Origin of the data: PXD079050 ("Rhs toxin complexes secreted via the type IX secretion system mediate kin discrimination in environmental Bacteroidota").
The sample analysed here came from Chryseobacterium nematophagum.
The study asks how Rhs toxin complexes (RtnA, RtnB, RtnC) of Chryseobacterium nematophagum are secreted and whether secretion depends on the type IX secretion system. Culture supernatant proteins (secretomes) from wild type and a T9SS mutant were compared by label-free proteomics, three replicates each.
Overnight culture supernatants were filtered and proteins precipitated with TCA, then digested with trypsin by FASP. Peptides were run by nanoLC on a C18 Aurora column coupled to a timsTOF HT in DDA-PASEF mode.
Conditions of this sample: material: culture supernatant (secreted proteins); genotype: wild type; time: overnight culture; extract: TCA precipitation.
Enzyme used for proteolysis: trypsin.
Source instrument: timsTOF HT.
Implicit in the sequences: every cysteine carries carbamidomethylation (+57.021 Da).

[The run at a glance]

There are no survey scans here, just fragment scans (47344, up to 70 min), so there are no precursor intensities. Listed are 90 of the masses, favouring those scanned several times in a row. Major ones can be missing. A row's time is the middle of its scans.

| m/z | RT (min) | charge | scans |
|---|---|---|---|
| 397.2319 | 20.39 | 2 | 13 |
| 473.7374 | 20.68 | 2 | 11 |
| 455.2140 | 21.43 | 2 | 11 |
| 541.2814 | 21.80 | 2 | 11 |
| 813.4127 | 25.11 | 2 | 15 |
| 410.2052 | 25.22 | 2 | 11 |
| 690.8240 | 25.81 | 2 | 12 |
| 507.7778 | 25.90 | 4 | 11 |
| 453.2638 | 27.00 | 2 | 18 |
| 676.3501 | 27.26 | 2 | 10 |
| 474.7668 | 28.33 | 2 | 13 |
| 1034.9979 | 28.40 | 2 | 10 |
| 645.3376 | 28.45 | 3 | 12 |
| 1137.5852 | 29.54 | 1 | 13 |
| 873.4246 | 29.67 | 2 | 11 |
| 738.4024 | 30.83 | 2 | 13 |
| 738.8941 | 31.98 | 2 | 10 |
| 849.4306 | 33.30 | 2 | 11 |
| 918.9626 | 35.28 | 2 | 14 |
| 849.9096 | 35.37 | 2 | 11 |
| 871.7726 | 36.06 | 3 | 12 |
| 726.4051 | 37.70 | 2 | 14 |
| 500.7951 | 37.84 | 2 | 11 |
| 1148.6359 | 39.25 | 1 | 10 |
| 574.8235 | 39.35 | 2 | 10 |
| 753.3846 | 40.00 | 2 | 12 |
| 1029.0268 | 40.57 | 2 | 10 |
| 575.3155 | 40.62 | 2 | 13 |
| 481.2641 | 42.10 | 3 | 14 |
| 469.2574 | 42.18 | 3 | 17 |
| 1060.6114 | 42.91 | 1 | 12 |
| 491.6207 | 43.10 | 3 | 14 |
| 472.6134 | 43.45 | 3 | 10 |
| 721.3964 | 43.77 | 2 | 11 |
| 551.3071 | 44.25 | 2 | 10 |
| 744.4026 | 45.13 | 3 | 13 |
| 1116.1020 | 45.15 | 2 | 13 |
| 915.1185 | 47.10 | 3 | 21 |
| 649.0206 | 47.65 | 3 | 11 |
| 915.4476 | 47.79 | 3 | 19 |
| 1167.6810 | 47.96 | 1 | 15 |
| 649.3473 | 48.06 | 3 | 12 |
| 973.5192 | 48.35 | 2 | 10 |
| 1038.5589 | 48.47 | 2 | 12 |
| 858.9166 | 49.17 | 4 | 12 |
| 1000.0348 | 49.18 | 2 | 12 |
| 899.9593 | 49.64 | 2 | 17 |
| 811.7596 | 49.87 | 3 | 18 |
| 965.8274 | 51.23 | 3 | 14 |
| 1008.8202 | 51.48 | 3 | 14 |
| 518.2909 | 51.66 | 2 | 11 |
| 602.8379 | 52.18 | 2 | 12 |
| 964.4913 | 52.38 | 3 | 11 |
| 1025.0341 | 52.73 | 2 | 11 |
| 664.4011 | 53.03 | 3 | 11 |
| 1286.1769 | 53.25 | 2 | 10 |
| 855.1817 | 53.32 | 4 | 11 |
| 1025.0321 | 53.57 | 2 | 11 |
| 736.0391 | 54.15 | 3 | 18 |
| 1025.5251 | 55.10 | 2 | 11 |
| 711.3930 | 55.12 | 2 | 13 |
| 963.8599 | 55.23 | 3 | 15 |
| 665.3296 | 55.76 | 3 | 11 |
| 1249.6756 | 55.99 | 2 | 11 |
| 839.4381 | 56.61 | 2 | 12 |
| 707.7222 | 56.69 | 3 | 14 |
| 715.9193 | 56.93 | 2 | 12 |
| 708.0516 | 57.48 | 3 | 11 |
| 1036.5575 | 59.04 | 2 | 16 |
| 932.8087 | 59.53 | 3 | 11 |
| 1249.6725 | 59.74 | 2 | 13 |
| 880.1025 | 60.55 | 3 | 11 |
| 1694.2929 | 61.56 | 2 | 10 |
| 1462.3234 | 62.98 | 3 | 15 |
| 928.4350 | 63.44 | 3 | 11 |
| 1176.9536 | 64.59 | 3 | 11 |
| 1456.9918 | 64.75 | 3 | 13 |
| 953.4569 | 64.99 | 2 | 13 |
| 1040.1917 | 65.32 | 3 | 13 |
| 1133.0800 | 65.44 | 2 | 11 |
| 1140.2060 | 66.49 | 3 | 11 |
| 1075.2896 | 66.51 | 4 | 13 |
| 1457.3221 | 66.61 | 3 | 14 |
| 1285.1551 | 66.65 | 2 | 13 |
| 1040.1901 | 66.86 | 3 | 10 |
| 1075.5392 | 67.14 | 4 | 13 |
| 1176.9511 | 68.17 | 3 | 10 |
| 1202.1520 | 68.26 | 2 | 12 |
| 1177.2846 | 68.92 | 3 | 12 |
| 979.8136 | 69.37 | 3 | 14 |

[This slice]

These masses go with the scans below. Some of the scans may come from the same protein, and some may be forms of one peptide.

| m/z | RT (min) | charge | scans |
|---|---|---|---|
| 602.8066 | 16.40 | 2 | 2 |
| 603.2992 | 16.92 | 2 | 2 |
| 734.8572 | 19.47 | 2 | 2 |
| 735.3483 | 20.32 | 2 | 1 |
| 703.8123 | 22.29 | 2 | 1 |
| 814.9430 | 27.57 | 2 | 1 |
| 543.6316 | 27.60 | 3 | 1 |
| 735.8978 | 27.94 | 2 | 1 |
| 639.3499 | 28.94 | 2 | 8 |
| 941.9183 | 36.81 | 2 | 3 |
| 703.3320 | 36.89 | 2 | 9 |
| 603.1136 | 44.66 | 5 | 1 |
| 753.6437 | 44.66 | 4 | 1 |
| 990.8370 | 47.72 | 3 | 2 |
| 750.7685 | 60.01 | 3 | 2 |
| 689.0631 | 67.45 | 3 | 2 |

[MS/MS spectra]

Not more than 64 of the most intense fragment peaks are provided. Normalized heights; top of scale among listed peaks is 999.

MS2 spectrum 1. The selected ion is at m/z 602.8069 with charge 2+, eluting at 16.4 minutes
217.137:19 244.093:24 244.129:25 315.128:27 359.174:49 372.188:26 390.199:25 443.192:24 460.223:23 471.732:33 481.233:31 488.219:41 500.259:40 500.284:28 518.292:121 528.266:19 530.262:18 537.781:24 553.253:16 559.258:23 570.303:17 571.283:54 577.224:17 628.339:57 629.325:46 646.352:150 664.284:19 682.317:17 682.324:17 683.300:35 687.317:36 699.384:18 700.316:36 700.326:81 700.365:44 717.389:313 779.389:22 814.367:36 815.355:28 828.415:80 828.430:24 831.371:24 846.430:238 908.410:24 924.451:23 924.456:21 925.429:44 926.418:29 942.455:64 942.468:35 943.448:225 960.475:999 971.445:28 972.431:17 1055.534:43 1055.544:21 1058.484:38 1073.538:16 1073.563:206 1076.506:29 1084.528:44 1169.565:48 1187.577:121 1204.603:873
Interpretation: MINEAQKENK (0.99)
Assignments:
217.137 19 a2
244.093 24 int(NE)
244.129 25 y2-NH3
315.128 27 int(NEA)
359.174 49 b3
372.188 26 y3-H2O
390.199 25 y3
443.192 24 int(NEAQ)
460.223 23 a4
471.732 33 y8-H2O²⁺
481.233 31 ?
488.219 41 b4
500.259 40 ?
500.284 28 y4-H2O
518.292 121 y4
528.266 19 ?
530.262 18 ?
537.781 24 ?
553.253 16 ?
559.258 23 b5
570.303 17 ?
571.283 54 ?
577.224 17 ?
628.339 57 y5-H2O
629.325 46 y5-NH3
646.352 150 y5
664.284 19 ?
682.317 17 ?
682.324 17 ?
683.300 35 ?
687.317 36 b6
699.384 18 y6-H2O
700.316 36 ?
700.326 81 ?
700.365 44 y6-NH3
717.389 313 y6
779.389 22 ?
814.367 36 ?
815.355 28 ?
828.415 80 y7-H2O
828.430 24 ?
831.371 24 ?
846.430 238 y7
908.410 24 ?
924.451 23 ?
924.456 21 ?
925.429 44 ?
926.418 29 ?
942.455 64 ?
942.468 35 y8-H2O
943.448 225 y8-NH3
960.475 999 y8
971.445 28 ?
972.431 17 ?
1055.534 43 ?
1055.544 21 y9-H2O
1058.484 38 b9
1073.538 16 ?
1073.563 206 y9
1076.506 29 ?
1084.528 44 ?
1169.565 48 ?
1187.577 121 ?
1204.603 873 prec

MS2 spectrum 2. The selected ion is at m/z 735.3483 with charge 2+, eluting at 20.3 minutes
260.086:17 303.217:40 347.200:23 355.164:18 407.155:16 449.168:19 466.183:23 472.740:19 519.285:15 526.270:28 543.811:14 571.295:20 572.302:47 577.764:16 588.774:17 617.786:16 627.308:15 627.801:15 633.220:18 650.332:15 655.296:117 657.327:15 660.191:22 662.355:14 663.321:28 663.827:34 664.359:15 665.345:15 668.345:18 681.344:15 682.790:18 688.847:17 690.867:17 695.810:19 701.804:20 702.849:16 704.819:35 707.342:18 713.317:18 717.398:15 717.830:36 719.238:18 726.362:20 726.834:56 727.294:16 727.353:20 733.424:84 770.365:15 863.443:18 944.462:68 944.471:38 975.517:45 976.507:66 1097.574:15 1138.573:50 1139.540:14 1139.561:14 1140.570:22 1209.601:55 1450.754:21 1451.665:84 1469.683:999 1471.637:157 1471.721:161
Interpretation: GSDAYNQ[Deamidated]TLSEKR (0.60); GSDAYN[Deamidated]QTLSEKR (0.15); another sequence or form (0.25)
Assignments for the leading candidate:
260.086 17 b3
303.217 40 y2
347.200 23 ?
355.164 18 ?
407.155 16 ?
449.168 19 ?
466.183 23 ?
472.740 19 ?
519.285 15 y4
526.270 28 ?
543.811 14 ?
571.295 20 ?
572.302 47 ?
577.764 16 ?
588.774 17 ?
617.786 16 ?
627.308 15 ?
627.801 15 ?
633.220 18 ?
650.332 15 ?
655.296 117 ?
657.327 15 ?
660.191 22 ?
662.355 14 ?
663.321 28 y11²⁺
663.827 34 y11²⁺ iso1
664.359 15 ?
665.345 15 ?
668.345 18 ?
681.344 15 ?
682.790 18 ?
688.847 17 ?
690.867 17 ?
695.810 19 ?
701.804 20 ?
702.849 16 ?
704.819 35 ?
707.342 18 ?
713.317 18 ?
717.398 15 ?
717.830 36 ?
719.238 18 ?
726.362 20 ?
726.834 56 prec-NH3²⁺
727.294 16 ?
727.353 20 ?
733.424 84 y6
770.365 15 ?
863.443 18 ?
944.462 68 ?
944.471 38 ?
975.517 45 ?
976.507 66 y8
1097.574 15 ?
1138.573 50 ?
1139.540 14 ?
1139.561 14 y9
1140.570 22 ?
1209.601 55 ?
1450.754 21 ?
1451.665 84 ?
1469.683 999 prec
1471.637 157 ?
1471.721 161 ?

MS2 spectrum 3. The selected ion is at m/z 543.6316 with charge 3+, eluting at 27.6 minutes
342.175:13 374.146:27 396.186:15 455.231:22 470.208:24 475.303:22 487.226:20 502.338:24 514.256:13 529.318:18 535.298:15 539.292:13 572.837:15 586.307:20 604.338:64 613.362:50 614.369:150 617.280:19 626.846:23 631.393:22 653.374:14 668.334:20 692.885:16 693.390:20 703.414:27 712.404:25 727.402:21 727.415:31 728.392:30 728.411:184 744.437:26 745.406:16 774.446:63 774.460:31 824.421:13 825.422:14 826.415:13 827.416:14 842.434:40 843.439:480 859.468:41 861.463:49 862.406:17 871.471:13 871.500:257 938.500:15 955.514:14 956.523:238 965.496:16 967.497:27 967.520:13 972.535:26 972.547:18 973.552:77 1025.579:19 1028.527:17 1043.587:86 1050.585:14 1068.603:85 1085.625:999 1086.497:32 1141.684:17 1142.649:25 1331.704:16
Interpretation: LMNQVATPAVETAKR (0.99)
Assignments:
342.175 13 ?
374.146 27 ?
396.186 15 ?
455.231 22 ?
470.208 24 b4-NH3
475.303 22 y4
487.226 20 b4
502.338 24 ?
514.256 13 ?
529.318 18 ?
535.298 15 ?
539.292 13 ?
572.837 15 ?
586.307 20 b5
604.338 64 y5
613.362 50 ?
614.369 150 ?
617.280 19 ?
626.846 23 y12-H2O²⁺
631.393 22 ?
653.374 14 ?
668.334 20 ?
692.885 16 y13²⁺
693.390 20 y13²⁺ iso1
703.414 27 y6
712.404 25 ?
727.402 21 ?
727.415 31 ?
728.392 30 ?
728.411 184 ?
744.437 26 ?
745.406 16 ?
774.446 63 y7
774.460 31 ?
824.421 13 ?
825.422 14 ?
826.415 13 ?
827.416 14 ?
842.434 40 ?
843.439 480 ?
859.468 41 ?
861.463 49 ?
862.406 17 ?
871.471 13 ?
871.500 257 y8
938.500 15 ?
955.514 14 y9-NH3
956.523 238 ?
965.496 16 ?
967.497 27 ?
967.520 13 ?
972.535 26 ?
972.547 18 y9
973.552 77 ?
1025.579 19 y10-H2O
1028.527 17 ?
1043.587 86 y10
1050.585 14 ?
1068.603 85 ?
1085.625 999 ?
1086.497 32 ?
1141.684 17 ?
1142.649 25 y11
1331.704 16 ?

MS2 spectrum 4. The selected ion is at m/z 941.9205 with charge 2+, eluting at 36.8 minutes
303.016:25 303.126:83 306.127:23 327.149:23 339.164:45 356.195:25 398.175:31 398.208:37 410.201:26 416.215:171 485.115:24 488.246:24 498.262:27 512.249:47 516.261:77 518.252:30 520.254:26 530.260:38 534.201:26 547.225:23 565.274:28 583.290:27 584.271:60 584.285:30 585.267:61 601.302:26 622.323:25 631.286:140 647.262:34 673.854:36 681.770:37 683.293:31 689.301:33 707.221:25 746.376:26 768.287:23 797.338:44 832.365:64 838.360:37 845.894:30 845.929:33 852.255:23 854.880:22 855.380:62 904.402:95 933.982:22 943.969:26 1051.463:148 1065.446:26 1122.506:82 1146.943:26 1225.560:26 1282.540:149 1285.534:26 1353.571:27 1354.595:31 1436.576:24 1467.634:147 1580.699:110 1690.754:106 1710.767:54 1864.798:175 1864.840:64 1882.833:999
Interpretation: SSQINACAFCLDMHTK (0.99)
Assignments:
303.016 25 ?
303.126 83 b3
306.127 23 ?
327.149 23 ?
339.164 45 ?
356.195 25 int(QIN)
398.175 31 ?
398.208 37 b4-H2O
410.201 26 ?
416.215 171 b4
485.115 24 ?
488.246 24 ?
498.262 27 ?
512.249 47 b5-H2O
516.261 77 y4
518.252 30 ?
520.254 26 ?
530.260 38 b5
534.201 26 ?
547.225 23 ?
565.274 28 ?
583.290 27 b6-H2O
584.271 60 b6-NH3
584.285 30 ?
585.267 61 ?
601.302 26 b6
622.323 25 ?
631.286 140 y5
647.262 34 ?
673.854 36 ?
681.770 37 ?
683.293 31 ?
689.301 33 ?
707.221 25 ?
746.376 26 ?
768.287 23 ?
797.338 44 ?
832.365 64 b8
838.360 37 ?
845.894 30 y14-H2O²⁺
845.929 33 ?
852.255 23 ?
854.880 22 y14²⁺
855.380 62 ?
904.402 95 y7
933.982 22 ?
943.969 26 ?
1051.463 148 y8
1065.446 26 ?
1122.506 82 y9
1146.943 26 ?
1225.560 26 ?
1282.540 149 y10
1285.534 26 ?
1353.571 27 y11
1354.595 31 ?
1436.576 24 ?
1467.634 147 y12
1580.699 110 y13
1690.754 106 y14-H2O
1710.767 54 ?
1864.798 175 ?
1864.840 64 ?
1882.833 999 prec

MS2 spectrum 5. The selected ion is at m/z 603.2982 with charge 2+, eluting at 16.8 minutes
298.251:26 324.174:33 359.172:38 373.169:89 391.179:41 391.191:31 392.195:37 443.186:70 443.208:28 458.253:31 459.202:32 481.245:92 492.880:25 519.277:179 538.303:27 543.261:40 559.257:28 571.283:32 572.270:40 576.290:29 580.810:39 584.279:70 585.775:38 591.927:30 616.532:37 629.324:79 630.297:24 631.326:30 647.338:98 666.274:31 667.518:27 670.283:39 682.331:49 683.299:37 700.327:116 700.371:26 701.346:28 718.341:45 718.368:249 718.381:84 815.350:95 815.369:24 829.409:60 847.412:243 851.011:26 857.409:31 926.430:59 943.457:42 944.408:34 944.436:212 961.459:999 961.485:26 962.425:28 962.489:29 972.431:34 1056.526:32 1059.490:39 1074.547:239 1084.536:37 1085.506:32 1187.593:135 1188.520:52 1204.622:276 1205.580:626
Against scan 1, this peptide measures about 0.98 Da heavier. Recurring here: that scan's b3 and b5. Moved by the same mass: that scan's b9 to 1059.490, y3 to 391.179, y4 to 519.277, y5 to 647.338, y6 to 718.368.
Interpretation: MINEAQKEN[Deamidated]K (0.85); another sequence or form (0.15)
Assignments:
298.251 26 ?
324.174 33 y5²⁺
359.172 38 b3
373.169 89 y3-H2O
391.179 41 y3
391.191 31 ?
392.195 37 ?
443.186 70 int(NEAQ)
443.208 28 ?
458.253 31 ?
459.202 32 ?
481.245 92 ?
492.880 25 ?
519.277 179 y4
538.303 27 ?
543.261 40 ?
559.257 28 b5
571.283 32 ?
572.270 40 ?
576.290 29 ?
580.810 39 ?
584.279 70 ?
585.775 38 ?
591.927 30 ?
616.532 37 ?
629.324 79 y5-H2O
630.297 24 ?
631.326 30 ?
647.338 98 y5
666.274 31 ?
667.518 27 ?
670.283 39 b6-NH3
682.331 49 ?
683.299 37 ?
700.327 116 ?
700.371 26 y6-H2O
701.346 28 y6-NH3
718.341 45 ?
718.368 249 y6
718.381 84 ?
815.350 95 ?
815.369 24 ?
829.409 60 y7-H2O
847.412 243 y7
851.011 26 ?
857.409 31 ?
926.430 59 b8-H2O
943.457 42 y8-H2O
944.408 34 ?
944.436 212 b8
961.459 999 y8
961.485 26 ?
962.425 28 ?
962.489 29 ?
972.431 34 ?
1056.526 32 y9-H2O
1059.490 39 b9
1074.547 239 y9
1084.536 37 ?
1085.506 32 ?
1187.593 135 ?
1188.520 52 ?
1204.622 276 ?
1205.580 626 prec

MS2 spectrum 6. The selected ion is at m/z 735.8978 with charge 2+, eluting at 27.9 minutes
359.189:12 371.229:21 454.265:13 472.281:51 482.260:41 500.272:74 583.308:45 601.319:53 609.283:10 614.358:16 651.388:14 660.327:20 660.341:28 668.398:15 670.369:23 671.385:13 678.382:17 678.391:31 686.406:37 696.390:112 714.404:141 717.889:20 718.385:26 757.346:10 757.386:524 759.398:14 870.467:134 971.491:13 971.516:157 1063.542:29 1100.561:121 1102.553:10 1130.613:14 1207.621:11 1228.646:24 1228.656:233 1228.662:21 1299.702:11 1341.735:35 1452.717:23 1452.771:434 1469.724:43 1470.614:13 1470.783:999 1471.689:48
Interpretation: EIKETLPGAQ[Deamidated]VER (0.90)
Assignments:
359.189 12 ?
371.229 21 b3
454.265 13 ?
472.281 51 ?
482.260 41 b4-H2O
500.272 74 b4
583.308 45 b5-H2O
601.319 53 b5
609.283 10 ?
614.358 16 ?
651.388 14 ?
660.327 20 y6
660.341 28 ?
668.398 15 ?
670.369 23 ?
671.385 13 ?
678.382 17 ?
678.391 31 ?
686.406 37 a6
696.390 112 b6-H2O
714.404 141 b6
717.889 20 ?
718.385 26 ?
757.346 10 ?
757.386 524 y7
759.398 14 ?
870.467 134 y8
971.491 13 ?
971.516 157 y9
1063.542 29 ?
1100.561 121 y10
1102.553 10 ?
1130.613 14 ?
1207.621 11 ?
1228.646 24 ?
1228.656 233 y11
1228.662 21 ?
1299.702 11 ?
1341.735 35 y12
1452.717 23 ?
1452.771 434 ?
1469.724 43 ?
1470.614 13 ?
1470.783 999 prec
1471.689 48 ?

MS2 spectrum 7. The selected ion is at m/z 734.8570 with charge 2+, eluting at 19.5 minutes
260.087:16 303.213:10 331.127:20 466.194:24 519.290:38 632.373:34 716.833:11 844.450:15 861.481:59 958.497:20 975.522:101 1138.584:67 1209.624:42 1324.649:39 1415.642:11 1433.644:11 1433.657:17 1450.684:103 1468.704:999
Interpretation: GSDAYNQTLSEKR (0.99)
Assignments:
260.087 16 b3
303.213 10 y2
331.127 20 b4
466.194 24 ?
519.290 38 y4
632.373 34 y5
716.833 11 ?
844.450 15 y7-NH3
861.481 59 y7
958.497 20 y8-NH3
975.522 101 y8
1138.584 67 y9
1209.624 42 y10
1324.649 39 y11
1415.642 11 ?
1433.644 11 ?
1433.657 17 ?
1450.684 103 ?
1468.704 999 prec

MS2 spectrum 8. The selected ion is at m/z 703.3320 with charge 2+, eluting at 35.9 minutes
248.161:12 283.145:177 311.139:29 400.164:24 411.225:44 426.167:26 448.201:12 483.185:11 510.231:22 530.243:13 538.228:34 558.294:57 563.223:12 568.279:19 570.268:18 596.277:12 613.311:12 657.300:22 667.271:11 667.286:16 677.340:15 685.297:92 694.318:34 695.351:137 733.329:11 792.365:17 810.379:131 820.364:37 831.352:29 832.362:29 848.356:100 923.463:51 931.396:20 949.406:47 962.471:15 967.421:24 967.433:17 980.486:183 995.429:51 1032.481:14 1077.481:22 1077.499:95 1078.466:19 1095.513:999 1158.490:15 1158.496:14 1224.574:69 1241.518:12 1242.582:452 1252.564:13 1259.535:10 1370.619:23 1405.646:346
Interpretation: YFNGIDHFYTK isolated at M+1 (0.90)
Assignments:
248.161 12 y2
283.145 177 a2
311.139 29 b2
400.164 24 int(DHF)
411.225 44 y3
426.167 26 ?
448.201 12 int(HFY)
483.185 11 ?
510.231 22 ?
530.243 13 ?
538.228 34 ?
558.294 57 y4
563.223 12 int(DHFY)
568.279 19 ?
570.268 18 ?
596.277 12 ?
613.311 12 ?
657.300 22 ?
667.271 11 ?
667.286 16 ?
677.340 15 y5-H2O
685.297 92 ?
694.318 34 prec-NH3²⁺
695.351 137 y5
733.329 11 ?
792.365 17 y6-H2O
810.379 131 y6
820.364 37 ?
831.352 29 ?
832.362 29 ?
848.356 100 ?
923.463 51 y7
931.396 20 ?
949.406 47 ?
962.471 15 y8-H2O
967.421 24 ?
967.433 17 ?
980.486 183 y8
995.429 51 ?
1032.481 14 ?
1077.481 22 ?
1077.499 95 y9-NH3
1078.466 19 ?
1095.513 999 ?
1158.490 15 ?
1158.496 14 ?
1224.574 69 y10-NH3
1241.518 12 b10-NH3
1242.582 452 ?
1252.564 13 ?
1259.535 10 ?
1370.619 23 ?
1405.646 346 ?

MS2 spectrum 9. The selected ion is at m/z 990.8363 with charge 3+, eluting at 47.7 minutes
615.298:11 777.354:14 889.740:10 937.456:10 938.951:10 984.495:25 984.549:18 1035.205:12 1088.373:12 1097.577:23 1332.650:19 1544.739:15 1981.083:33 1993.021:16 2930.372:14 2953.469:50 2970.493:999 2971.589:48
Interpretation: TNLDKLAQ[Deamidated]VLTNNPDTNINIYGHTDGK (0.30); TN[Deamidated]LDKLAQVLTNNPDTNINIYGHTDGK (0.25); another sequence or form (0.45)
Assignments for the leading candidate:
615.298 11 ?
777.354 14 y7
889.740 10 ?
937.456 10 y17²⁺
938.951 10 ?
984.495 25 ?
984.549 18 b9
1035.205 12 ?
1088.373 12 ?
1097.577 23 b20²⁺
1332.650 19 y12
1544.739 15 y14
1981.083 33 ?
1993.021 16 ?
2930.372 14 ?
2953.469 50 ?
2970.493 999 prec
2971.589 48 ?

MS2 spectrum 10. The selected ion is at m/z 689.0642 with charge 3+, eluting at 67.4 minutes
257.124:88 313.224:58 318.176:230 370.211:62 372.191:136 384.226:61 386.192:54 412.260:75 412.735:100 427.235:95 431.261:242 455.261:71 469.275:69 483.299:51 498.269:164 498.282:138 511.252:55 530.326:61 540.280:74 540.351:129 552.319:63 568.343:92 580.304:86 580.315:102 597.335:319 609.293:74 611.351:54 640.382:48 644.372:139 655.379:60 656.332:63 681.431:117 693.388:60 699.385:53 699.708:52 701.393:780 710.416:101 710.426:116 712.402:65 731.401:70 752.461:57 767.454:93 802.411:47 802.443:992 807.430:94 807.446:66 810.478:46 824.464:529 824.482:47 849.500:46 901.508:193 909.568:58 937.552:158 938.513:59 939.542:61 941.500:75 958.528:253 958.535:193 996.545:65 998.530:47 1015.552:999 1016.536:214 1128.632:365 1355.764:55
Interpretation: NAALGAVLGGIIGGVTGNVIGNK (0.99)
Assignments:
257.124 88 b3
313.224 58 ?
318.176 230 y3
370.211 62 b4
372.191 136 int(VTGN)
384.226 61 int(GNVI)
386.192 54 ?
412.260 75 ?
412.735 100 ?
427.235 95 b5
431.261 242 y4
455.261 71 ?
469.275 69 ?
483.299 51 ?
498.269 164 b6
498.282 138 ?
511.252 55 ?
530.326 61 y5
540.280 74 ?
540.351 129 ?
552.319 63 ?
568.343 92 ?
580.304 86 b7-NH3
580.315 102 ?
597.335 319 b7
609.293 74 ?
611.351 54 ?
640.382 48 ?
644.372 139 y6
655.379 60 ?
656.332 63 ?
681.431 117 ?
693.388 60 b8-NH3
699.385 53 ?
699.708 52 ?
701.393 780 y7
710.416 101 b8
710.426 116 ?
712.402 65 ?
731.401 70 ?
752.461 57 ?
767.454 93 ?
802.411 47 ?
802.443 992 y8
807.430 94 b10-NH3
807.446 66 ?
810.478 46 ?
824.464 529 b10
824.482 47 ?
849.500 46 ?
901.508 193 y9
909.568 58 ?
937.552 158 b11
938.513 59 ?
939.542 61 ?
941.500 75 y10-NH3
958.528 253 y10
958.535 193 ?
996.545 65 ?
998.530 47 y11-NH3
1015.552 999 y11
1016.536 214 ?
1128.632 365 y12
1355.764 55 y15

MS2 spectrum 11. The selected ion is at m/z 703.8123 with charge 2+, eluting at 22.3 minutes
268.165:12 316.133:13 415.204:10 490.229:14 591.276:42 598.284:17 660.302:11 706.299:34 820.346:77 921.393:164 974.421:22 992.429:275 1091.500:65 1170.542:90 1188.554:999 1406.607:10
Interpretation: SMPVATNDTEEGR (0.99)
Assignments:
268.165 12 int(PVA)
316.133 13 b3
415.204 10 b4
490.229 14 y4
591.276 42 y5
598.284 17 int(PVATND)
660.302 11 y12²⁺
706.299 34 y6
820.346 77 y7
921.393 164 y8
974.421 22 y9-H2O
992.429 275 y9
1091.500 65 y10
1170.542 90 y11-H2O
1188.554 999 y11
1406.607 10 ?

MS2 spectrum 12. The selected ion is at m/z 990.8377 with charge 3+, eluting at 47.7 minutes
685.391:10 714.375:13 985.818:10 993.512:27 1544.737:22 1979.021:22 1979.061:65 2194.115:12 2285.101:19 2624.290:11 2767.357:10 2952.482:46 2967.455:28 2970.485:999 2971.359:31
Interpretation: TNLDKLAQVLTNNPDTNINIYGHTDGK isolated at M+1 (0.50); another sequence or form (0.50)
Assignments:
685.391 10 b6
714.375 13 ?
985.818 10 ?
993.512 27 ?
1544.737 22 y14
1979.021 22 ?
1979.061 65 ?
2194.115 12 ?
2285.101 19 y21
2624.290 11 y24-NH3
2767.357 10 ?
2952.482 46 ?
2967.455 28 ?
2970.485 999 ?
2971.359 31 ?

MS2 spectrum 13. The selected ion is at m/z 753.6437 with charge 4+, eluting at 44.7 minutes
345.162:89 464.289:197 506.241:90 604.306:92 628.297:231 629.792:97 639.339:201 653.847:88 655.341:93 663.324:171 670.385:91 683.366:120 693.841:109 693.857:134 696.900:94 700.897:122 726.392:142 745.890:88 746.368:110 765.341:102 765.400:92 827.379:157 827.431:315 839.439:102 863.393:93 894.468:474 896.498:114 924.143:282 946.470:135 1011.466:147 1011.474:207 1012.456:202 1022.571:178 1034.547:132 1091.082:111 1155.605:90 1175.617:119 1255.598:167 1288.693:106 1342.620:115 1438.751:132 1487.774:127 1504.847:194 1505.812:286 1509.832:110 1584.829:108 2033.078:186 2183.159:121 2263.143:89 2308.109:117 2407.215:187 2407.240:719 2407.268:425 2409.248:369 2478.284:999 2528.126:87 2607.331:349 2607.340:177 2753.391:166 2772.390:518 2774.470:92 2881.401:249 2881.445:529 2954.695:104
Interpretation: LQYEAPEFDKIKNEHFKPAFDFGLK (0.99)
Assignments:
345.162 89 ?
464.289 197 y4
506.241 90 ?
604.306 92 ?
628.297 231 ?
629.792 97 ?
639.339 201 ?
653.847 88 y11²⁺
655.341 93 ?
663.324 171 ?
670.385 91 ?
683.366 120 ?
693.841 109 ?
693.857 134 ?
696.900 94 ?
700.897 122 ?
726.392 142 y6
745.890 88 ?
746.368 110 ?
765.341 102 ?
765.400 92 ?
827.379 157 ?
827.431 315 ?
839.439 102 y14²⁺
863.393 93 ?
894.468 474 y8
896.498 114 ?
924.143 282 y23³⁺
946.470 135 ?
1011.466 147 ?
1011.474 207 ?
1012.456 202 ?
1022.571 178 y9
1034.547 132 ?
1091.082 111 y18²⁺
1155.605 90 y19²⁺
1175.617 119 ?
1255.598 167 ?
1288.693 106 y11-H2O
1342.620 115 ?
1438.751 132 ?
1487.774 127 ?
1504.847 194 ?
1505.812 286 ?
1509.832 110 ?
1584.829 108 ?
2033.078 186 ?
2183.159 121 ?
2263.143 89 ?
2308.109 117 ?
2407.215 187 ?
2407.240 719 y20
2407.268 425 ?
2409.248 369 ?
2478.284 999 y21
2528.126 87 ?
2607.331 349 y22
2607.340 177 ?
2753.391 166 y23-NH3
2772.390 518 ?
2774.470 92 ?
2881.401 249 y24-NH3
2881.445 529 ?
2954.695 104 ?

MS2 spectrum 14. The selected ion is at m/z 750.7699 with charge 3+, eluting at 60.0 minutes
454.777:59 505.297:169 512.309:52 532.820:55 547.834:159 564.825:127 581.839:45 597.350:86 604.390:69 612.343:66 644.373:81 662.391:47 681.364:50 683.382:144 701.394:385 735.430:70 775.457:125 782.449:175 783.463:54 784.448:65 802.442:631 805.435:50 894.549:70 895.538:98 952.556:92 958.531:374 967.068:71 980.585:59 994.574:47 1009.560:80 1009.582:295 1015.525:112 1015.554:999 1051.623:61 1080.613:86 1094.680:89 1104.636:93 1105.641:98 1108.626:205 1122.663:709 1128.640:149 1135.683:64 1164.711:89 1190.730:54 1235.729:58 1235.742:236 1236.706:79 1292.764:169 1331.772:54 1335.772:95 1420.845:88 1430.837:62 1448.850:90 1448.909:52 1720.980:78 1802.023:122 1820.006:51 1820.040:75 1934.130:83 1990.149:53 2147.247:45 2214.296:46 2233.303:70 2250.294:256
Against scan 10, the neutral mass is about 185.12 Da heavier. Recurring here: scan 10's y6, y7, y8, y10, y11 and y12. Shifted by that mass: scan 10's b5 to 612.343 (b7 here), b6 to 683.382 (b8 here), b7 to 782.449 (b9 here), b8 to 895.538 (b10 here), b10 to 1009.582 (b12 here).
Interpretation: GKNAALGAVLGGIIGGVTGNVIGNK (0.99)
Assignments:
454.777 59 ?
505.297 169 b12²⁺
512.309 52 ?
532.820 55 ?
547.834 159 ?
564.825 127 y12²⁺
581.839 45 ?
597.350 86 ?
604.390 69 ?
612.343 66 b7
644.373 81 y6
662.391 47 ?
681.364 50 ?
683.382 144 b8
701.394 385 y7
735.430 70 ?
775.457 125 b18²⁺
782.449 175 b9
783.463 54 ?
784.448 65 ?
802.442 631 y8
805.435 50 ?
894.549 70 ?
895.538 98 b10
952.556 92 b11
958.531 374 y10
967.068 71 b22²⁺
980.585 59 ?
994.574 47 ?
1009.560 80 ?
1009.582 295 b12
1015.525 112 ?
1015.554 999 y11
1051.623 61 ?
1080.613 86 ?
1094.680 89 ?
1104.636 93 b13-H2O
1105.641 98 b13-NH3
1108.626 205 ?
1122.663 709 b13
1128.640 149 y12
1135.683 64 ?
1164.711 89 ?
1190.730 54 ?
1235.729 58 ?
1235.742 236 b14
1236.706 79 ?
1292.764 169 b15
1331.772 54 b16-H2O
1335.772 95 ?
1420.845 88 ?
1430.837 62 b17-H2O
1448.850 90 b17
1448.909 52 ?
1720.980 78 b20
1802.023 122 b21-H2O
1820.006 51 ?
1820.040 75 b21
1934.130 83 y22-NH3
1990.149 53 b23
2147.247 45 ?
2214.296 46 ?
2233.303 70 ?
2250.294 256 prec

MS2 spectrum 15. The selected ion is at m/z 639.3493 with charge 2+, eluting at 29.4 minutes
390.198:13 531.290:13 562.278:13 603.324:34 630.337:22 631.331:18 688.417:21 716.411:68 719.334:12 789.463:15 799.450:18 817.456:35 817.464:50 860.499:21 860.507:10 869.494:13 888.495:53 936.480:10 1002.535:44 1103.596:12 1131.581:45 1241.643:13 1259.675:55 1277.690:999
Interpretation: RVEFAITANEK (0.99)
Assignments:
390.198 13 y3
531.290 13 ?
562.278 13 y5
603.324 34 b5
630.337 22 prec-H2O²⁺
631.331 18 ?
688.417 21 a6
716.411 68 b6
719.334 12 ?
789.463 15 a7
799.450 18 b7-H2O
817.456 35 b7
817.464 50 ?
860.499 21 a8
860.507 10 ?
869.494 13 ?
888.495 53 b8
936.480 10 ?
1002.535 44 b9
1103.596 12 ?
1131.581 45 b10
1241.643 13 ?
1259.675 55 ?
1277.690 999 prec

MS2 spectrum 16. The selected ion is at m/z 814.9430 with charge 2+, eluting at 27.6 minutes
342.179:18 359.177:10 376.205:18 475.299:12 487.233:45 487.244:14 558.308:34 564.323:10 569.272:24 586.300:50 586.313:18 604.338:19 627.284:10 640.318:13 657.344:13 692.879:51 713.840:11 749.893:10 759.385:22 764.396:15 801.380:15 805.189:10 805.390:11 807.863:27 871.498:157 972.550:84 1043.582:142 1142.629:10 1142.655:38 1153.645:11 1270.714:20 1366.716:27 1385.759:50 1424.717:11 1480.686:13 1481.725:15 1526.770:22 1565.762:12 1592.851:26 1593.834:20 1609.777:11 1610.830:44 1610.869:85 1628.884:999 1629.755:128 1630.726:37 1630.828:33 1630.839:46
The same neutral mass as scan 3, at another charge and at about the same time. Recurring here: that scan's b5, y4, y5, y8, y9, y10, y11 and y13²⁺.
Interpretation: LMNQVATPAVETAKR (0.99)
Assignments:
342.179 18 int(NQV)
359.177 10 b3
376.205 18 ?
475.299 12 y4
487.233 45 b4
487.244 14 ?
558.308 34 a5
564.323 10 ?
569.272 24 b5-NH3
586.300 50 b5
586.313 18 ?
604.338 19 y5
627.284 10 ?
640.318 13 b6-NH3
657.344 13 b6
692.879 51 y13²⁺
713.840 11 ?
749.893 10 y14-NH3²⁺
759.385 22 ?
764.396 15 ?
801.380 15 ?
805.189 10 ?
805.390 11 ?
807.863 27 ?
871.498 157 y8
972.550 84 y9
1043.582 142 y10
1142.629 10 ?
1142.655 38 y11
1153.645 11 ?
1270.714 20 y12
1366.716 27 ?
1385.759 50 ?
1424.717 11 ?
1480.686 13 ?
1481.725 15 ?
1526.770 22 ?
1565.762 12 ?
1592.851 26 ?
1593.834 20 ?
1609.777 11 ?
1610.830 44 ?
1610.869 85 ?
1628.884 999 prec
1629.755 128 ?
1630.726 37 ?
1630.828 33 ?
1630.839 46 ?

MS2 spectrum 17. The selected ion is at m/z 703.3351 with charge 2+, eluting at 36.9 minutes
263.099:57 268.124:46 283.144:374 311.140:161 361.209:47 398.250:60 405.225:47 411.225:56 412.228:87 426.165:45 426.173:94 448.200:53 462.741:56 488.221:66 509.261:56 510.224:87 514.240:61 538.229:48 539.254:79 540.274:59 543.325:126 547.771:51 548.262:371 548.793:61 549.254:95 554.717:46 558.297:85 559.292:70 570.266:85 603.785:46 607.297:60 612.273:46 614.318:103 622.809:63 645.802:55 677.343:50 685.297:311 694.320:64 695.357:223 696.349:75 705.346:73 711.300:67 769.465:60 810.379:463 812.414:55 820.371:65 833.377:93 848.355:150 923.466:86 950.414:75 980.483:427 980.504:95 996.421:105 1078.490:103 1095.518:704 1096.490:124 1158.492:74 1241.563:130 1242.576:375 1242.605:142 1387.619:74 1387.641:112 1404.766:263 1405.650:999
Interpretation: YFNGIDHFYTK isolated at M+1 (0.90)
Assignments:
263.099 57 ?
268.124 46 ?
283.144 374 a2
311.140 161 b2
361.209 47 ?
398.250 60 ?
405.225 47 ?
411.225 56 y3
412.228 87 ?
426.165 45 ?
426.173 94 ?
448.200 53 int(HFY)
462.741 56 ?
488.221 66 ?
509.261 56 ?
510.224 87 ?
514.240 61 ?
538.229 48 ?
539.254 79 y9-NH3²⁺
540.274 59 y4-H2O
543.325 126 ?
547.771 51 y9²⁺
548.262 371 ?
548.793 61 ?
549.254 95 ?
554.717 46 ?
558.297 85 y4
559.292 70 ?
570.266 85 ?
603.785 46 ?
607.297 60 ?
612.273 46 ?
614.318 103 ?
622.809 63 ?
645.802 55 ?
677.343 50 y5-H2O
685.297 311 ?
694.320 64 prec-NH3²⁺
695.357 223 y5
696.349 75 ?
705.346 73 ?
711.300 67 ?
769.465 60 ?
810.379 463 y6
812.414 55 ?
820.371 65 ?
833.377 93 ?
848.355 150 ?
923.466 86 y7
950.414 75 ?
980.483 427 y8
980.504 95 ?
996.421 105 ?
1078.490 103 ?
1095.518 704 ?
1096.490 124 ?
1158.492 74 ?
1241.563 130 ?
1242.576 375 ?
1242.605 142 ?
1387.619 74 ?
1387.641 112 ?
1404.766 263 ?
1405.650 999 ?

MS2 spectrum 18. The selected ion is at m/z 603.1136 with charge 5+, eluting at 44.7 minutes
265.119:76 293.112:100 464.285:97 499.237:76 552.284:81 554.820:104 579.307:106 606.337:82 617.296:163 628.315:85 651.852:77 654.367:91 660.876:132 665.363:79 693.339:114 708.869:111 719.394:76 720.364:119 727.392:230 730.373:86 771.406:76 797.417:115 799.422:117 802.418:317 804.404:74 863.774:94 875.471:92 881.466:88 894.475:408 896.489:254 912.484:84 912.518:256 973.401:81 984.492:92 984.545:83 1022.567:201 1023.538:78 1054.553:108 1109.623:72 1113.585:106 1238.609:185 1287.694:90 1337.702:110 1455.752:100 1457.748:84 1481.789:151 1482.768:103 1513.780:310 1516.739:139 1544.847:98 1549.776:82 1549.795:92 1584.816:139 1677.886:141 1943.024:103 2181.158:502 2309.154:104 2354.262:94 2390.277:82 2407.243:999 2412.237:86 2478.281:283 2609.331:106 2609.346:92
The same neutral mass as scan 13, in a different charge state and at about the same time. The peaks in common include scan 13's y4, y8, y9, y20 and y21.
Interpretation: LQYEAPEFDKIKNEHFKPAFDFGLK (0.90)
Assignments:
265.119 76 ?
293.112 100 ?
464.285 97 y4
499.237 76 ?
552.284 81 ?
554.820 104 ?
579.307 106 y5
606.337 82 ?
617.296 163 int(PEFDK)
628.315 85 ?
651.852 77 ?
654.367 91 ?
660.876 132 ?
665.363 79 ?
693.339 114 ?
708.869 111 ?
719.394 76 ?
720.364 119 ?
727.392 230 ?
730.373 86 int(PEFDKI)
771.406 76 ?
797.417 115 y7
799.422 117 ?
802.418 317 ?
804.404 74 ?
863.774 94 ?
875.471 92 ?
881.466 88 ?
894.475 408 y8
896.489 254 ?
912.484 84 ?
912.518 256 ?
973.401 81 ?
984.492 92 ?
984.545 83 ?
1022.567 201 y9
1023.538 78 ?
1054.553 108 ?
1109.623 72 ?
1113.585 106 ?
1238.609 185 ?
1287.694 90 ?
1337.702 110 ?
1455.752 100 ?
1457.748 84 ?
1481.789 151 ?
1482.768 103 ?
1513.780 310 ?
1516.739 139 ?
1544.847 98 ?
1549.776 82 y13
1549.795 92 ?
1584.816 139 ?
1677.886 141 y14
1943.024 103 ?
2181.158 502 y18
2309.154 104 ?
2354.262 94 ?
2390.277 82 ?
2407.243 999 y20
2412.237 86 ?
2478.281 283 y21
2609.331 106 ?
2609.346 92 ?

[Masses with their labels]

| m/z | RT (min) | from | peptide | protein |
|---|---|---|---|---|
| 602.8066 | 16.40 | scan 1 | MINEAQKENK | Glycine zipper 2TM domain-containing protein (A0A3M7LBG9) |
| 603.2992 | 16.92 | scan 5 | MINEAQKEN[Deamidated]K | Glycine zipper 2TM domain-containing protein (A0A3M7LBG9) |
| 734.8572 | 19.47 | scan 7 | GSDAYNQTLSEKR | Glycine zipper 2TM domain-containing protein (A0A3M7LBG9) |
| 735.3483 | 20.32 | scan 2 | GSDAYNQ[Deamidated]TLSEKR (uncertain) | Glycine zipper 2TM domain-containing protein (A0A3M7LBG9), if the peptide is right |
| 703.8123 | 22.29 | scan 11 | SMPVATNDTEEGR | Glycine zipper 2TM domain-containing protein (A0A3M7LBG9) |
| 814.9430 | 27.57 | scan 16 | LMNQVATPAVETAKR | Dipeptidyl carboxypeptidase (A0A3M7LCQ5) |
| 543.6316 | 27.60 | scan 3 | LMNQVATPAVETAKR | Dipeptidyl carboxypeptidase (A0A3M7LCQ5) |
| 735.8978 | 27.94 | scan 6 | EIKETLPGAQ[Deamidated]VER | Glycine zipper 2TM domain-containing protein (A0A3M7LBG9) |
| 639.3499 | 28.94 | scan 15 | RVEFAITANEK | Glycine zipper 2TM domain-containing protein (A0A3M7LBG9) |
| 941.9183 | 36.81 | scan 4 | SSQINACAFCLDMHTK | Carboxymuconolactone decarboxylase family protein (A0A3M7LA27) |
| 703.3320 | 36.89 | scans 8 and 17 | YFNGIDHFYTK isolated at M+1 | MACPF domain-containing protein (A0A3M7LDU7) |
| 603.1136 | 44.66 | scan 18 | LQYEAPEFDKIKNEHFKPAFDFGLK | Dipeptidyl carboxypeptidase (A0A3M7LCQ5) |
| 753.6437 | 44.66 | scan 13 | LQYEAPEFDKIKNEHFKPAFDFGLK | Dipeptidyl carboxypeptidase (A0A3M7LCQ5) |
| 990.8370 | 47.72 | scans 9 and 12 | TNLDKLAQVLTNNPDTNINIYGHTDGK isolated at M+1 (uncertain) | Glycine zipper 2TM domain-containing protein (A0A3M7LBG9), if the peptide is right |
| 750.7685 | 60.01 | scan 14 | GKNAALGAVLGGIIGGVTGNVIGNK | Glycine zipper 2TM domain-containing protein (A0A3M7LBG9) |
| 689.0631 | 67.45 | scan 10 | NAALGAVLGGIIGGVTGNVIGNK | Glycine zipper 2TM domain-containing protein (A0A3M7LBG9) |

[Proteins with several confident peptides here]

- Scans 1, 5, 6, 7, 10, 11, 14 and 15: 7 peptides of Glycine zipper 2TM domain-containing protein (D1631_14620, A0A3M7LBG9). These scans cover residues 56-80, 87-99, 155-167, 193-205 and 210-230 of its 230 residues. Scans 2, 9 and 12 may belong here too.
- Scans 3, 13, 16 and 18: 2 peptides of Dipeptidyl carboxypeptidase (D1632_05040, A0A3M7LCQ5). These scans cover residues 48-72 and 331-345 of its 712 residues.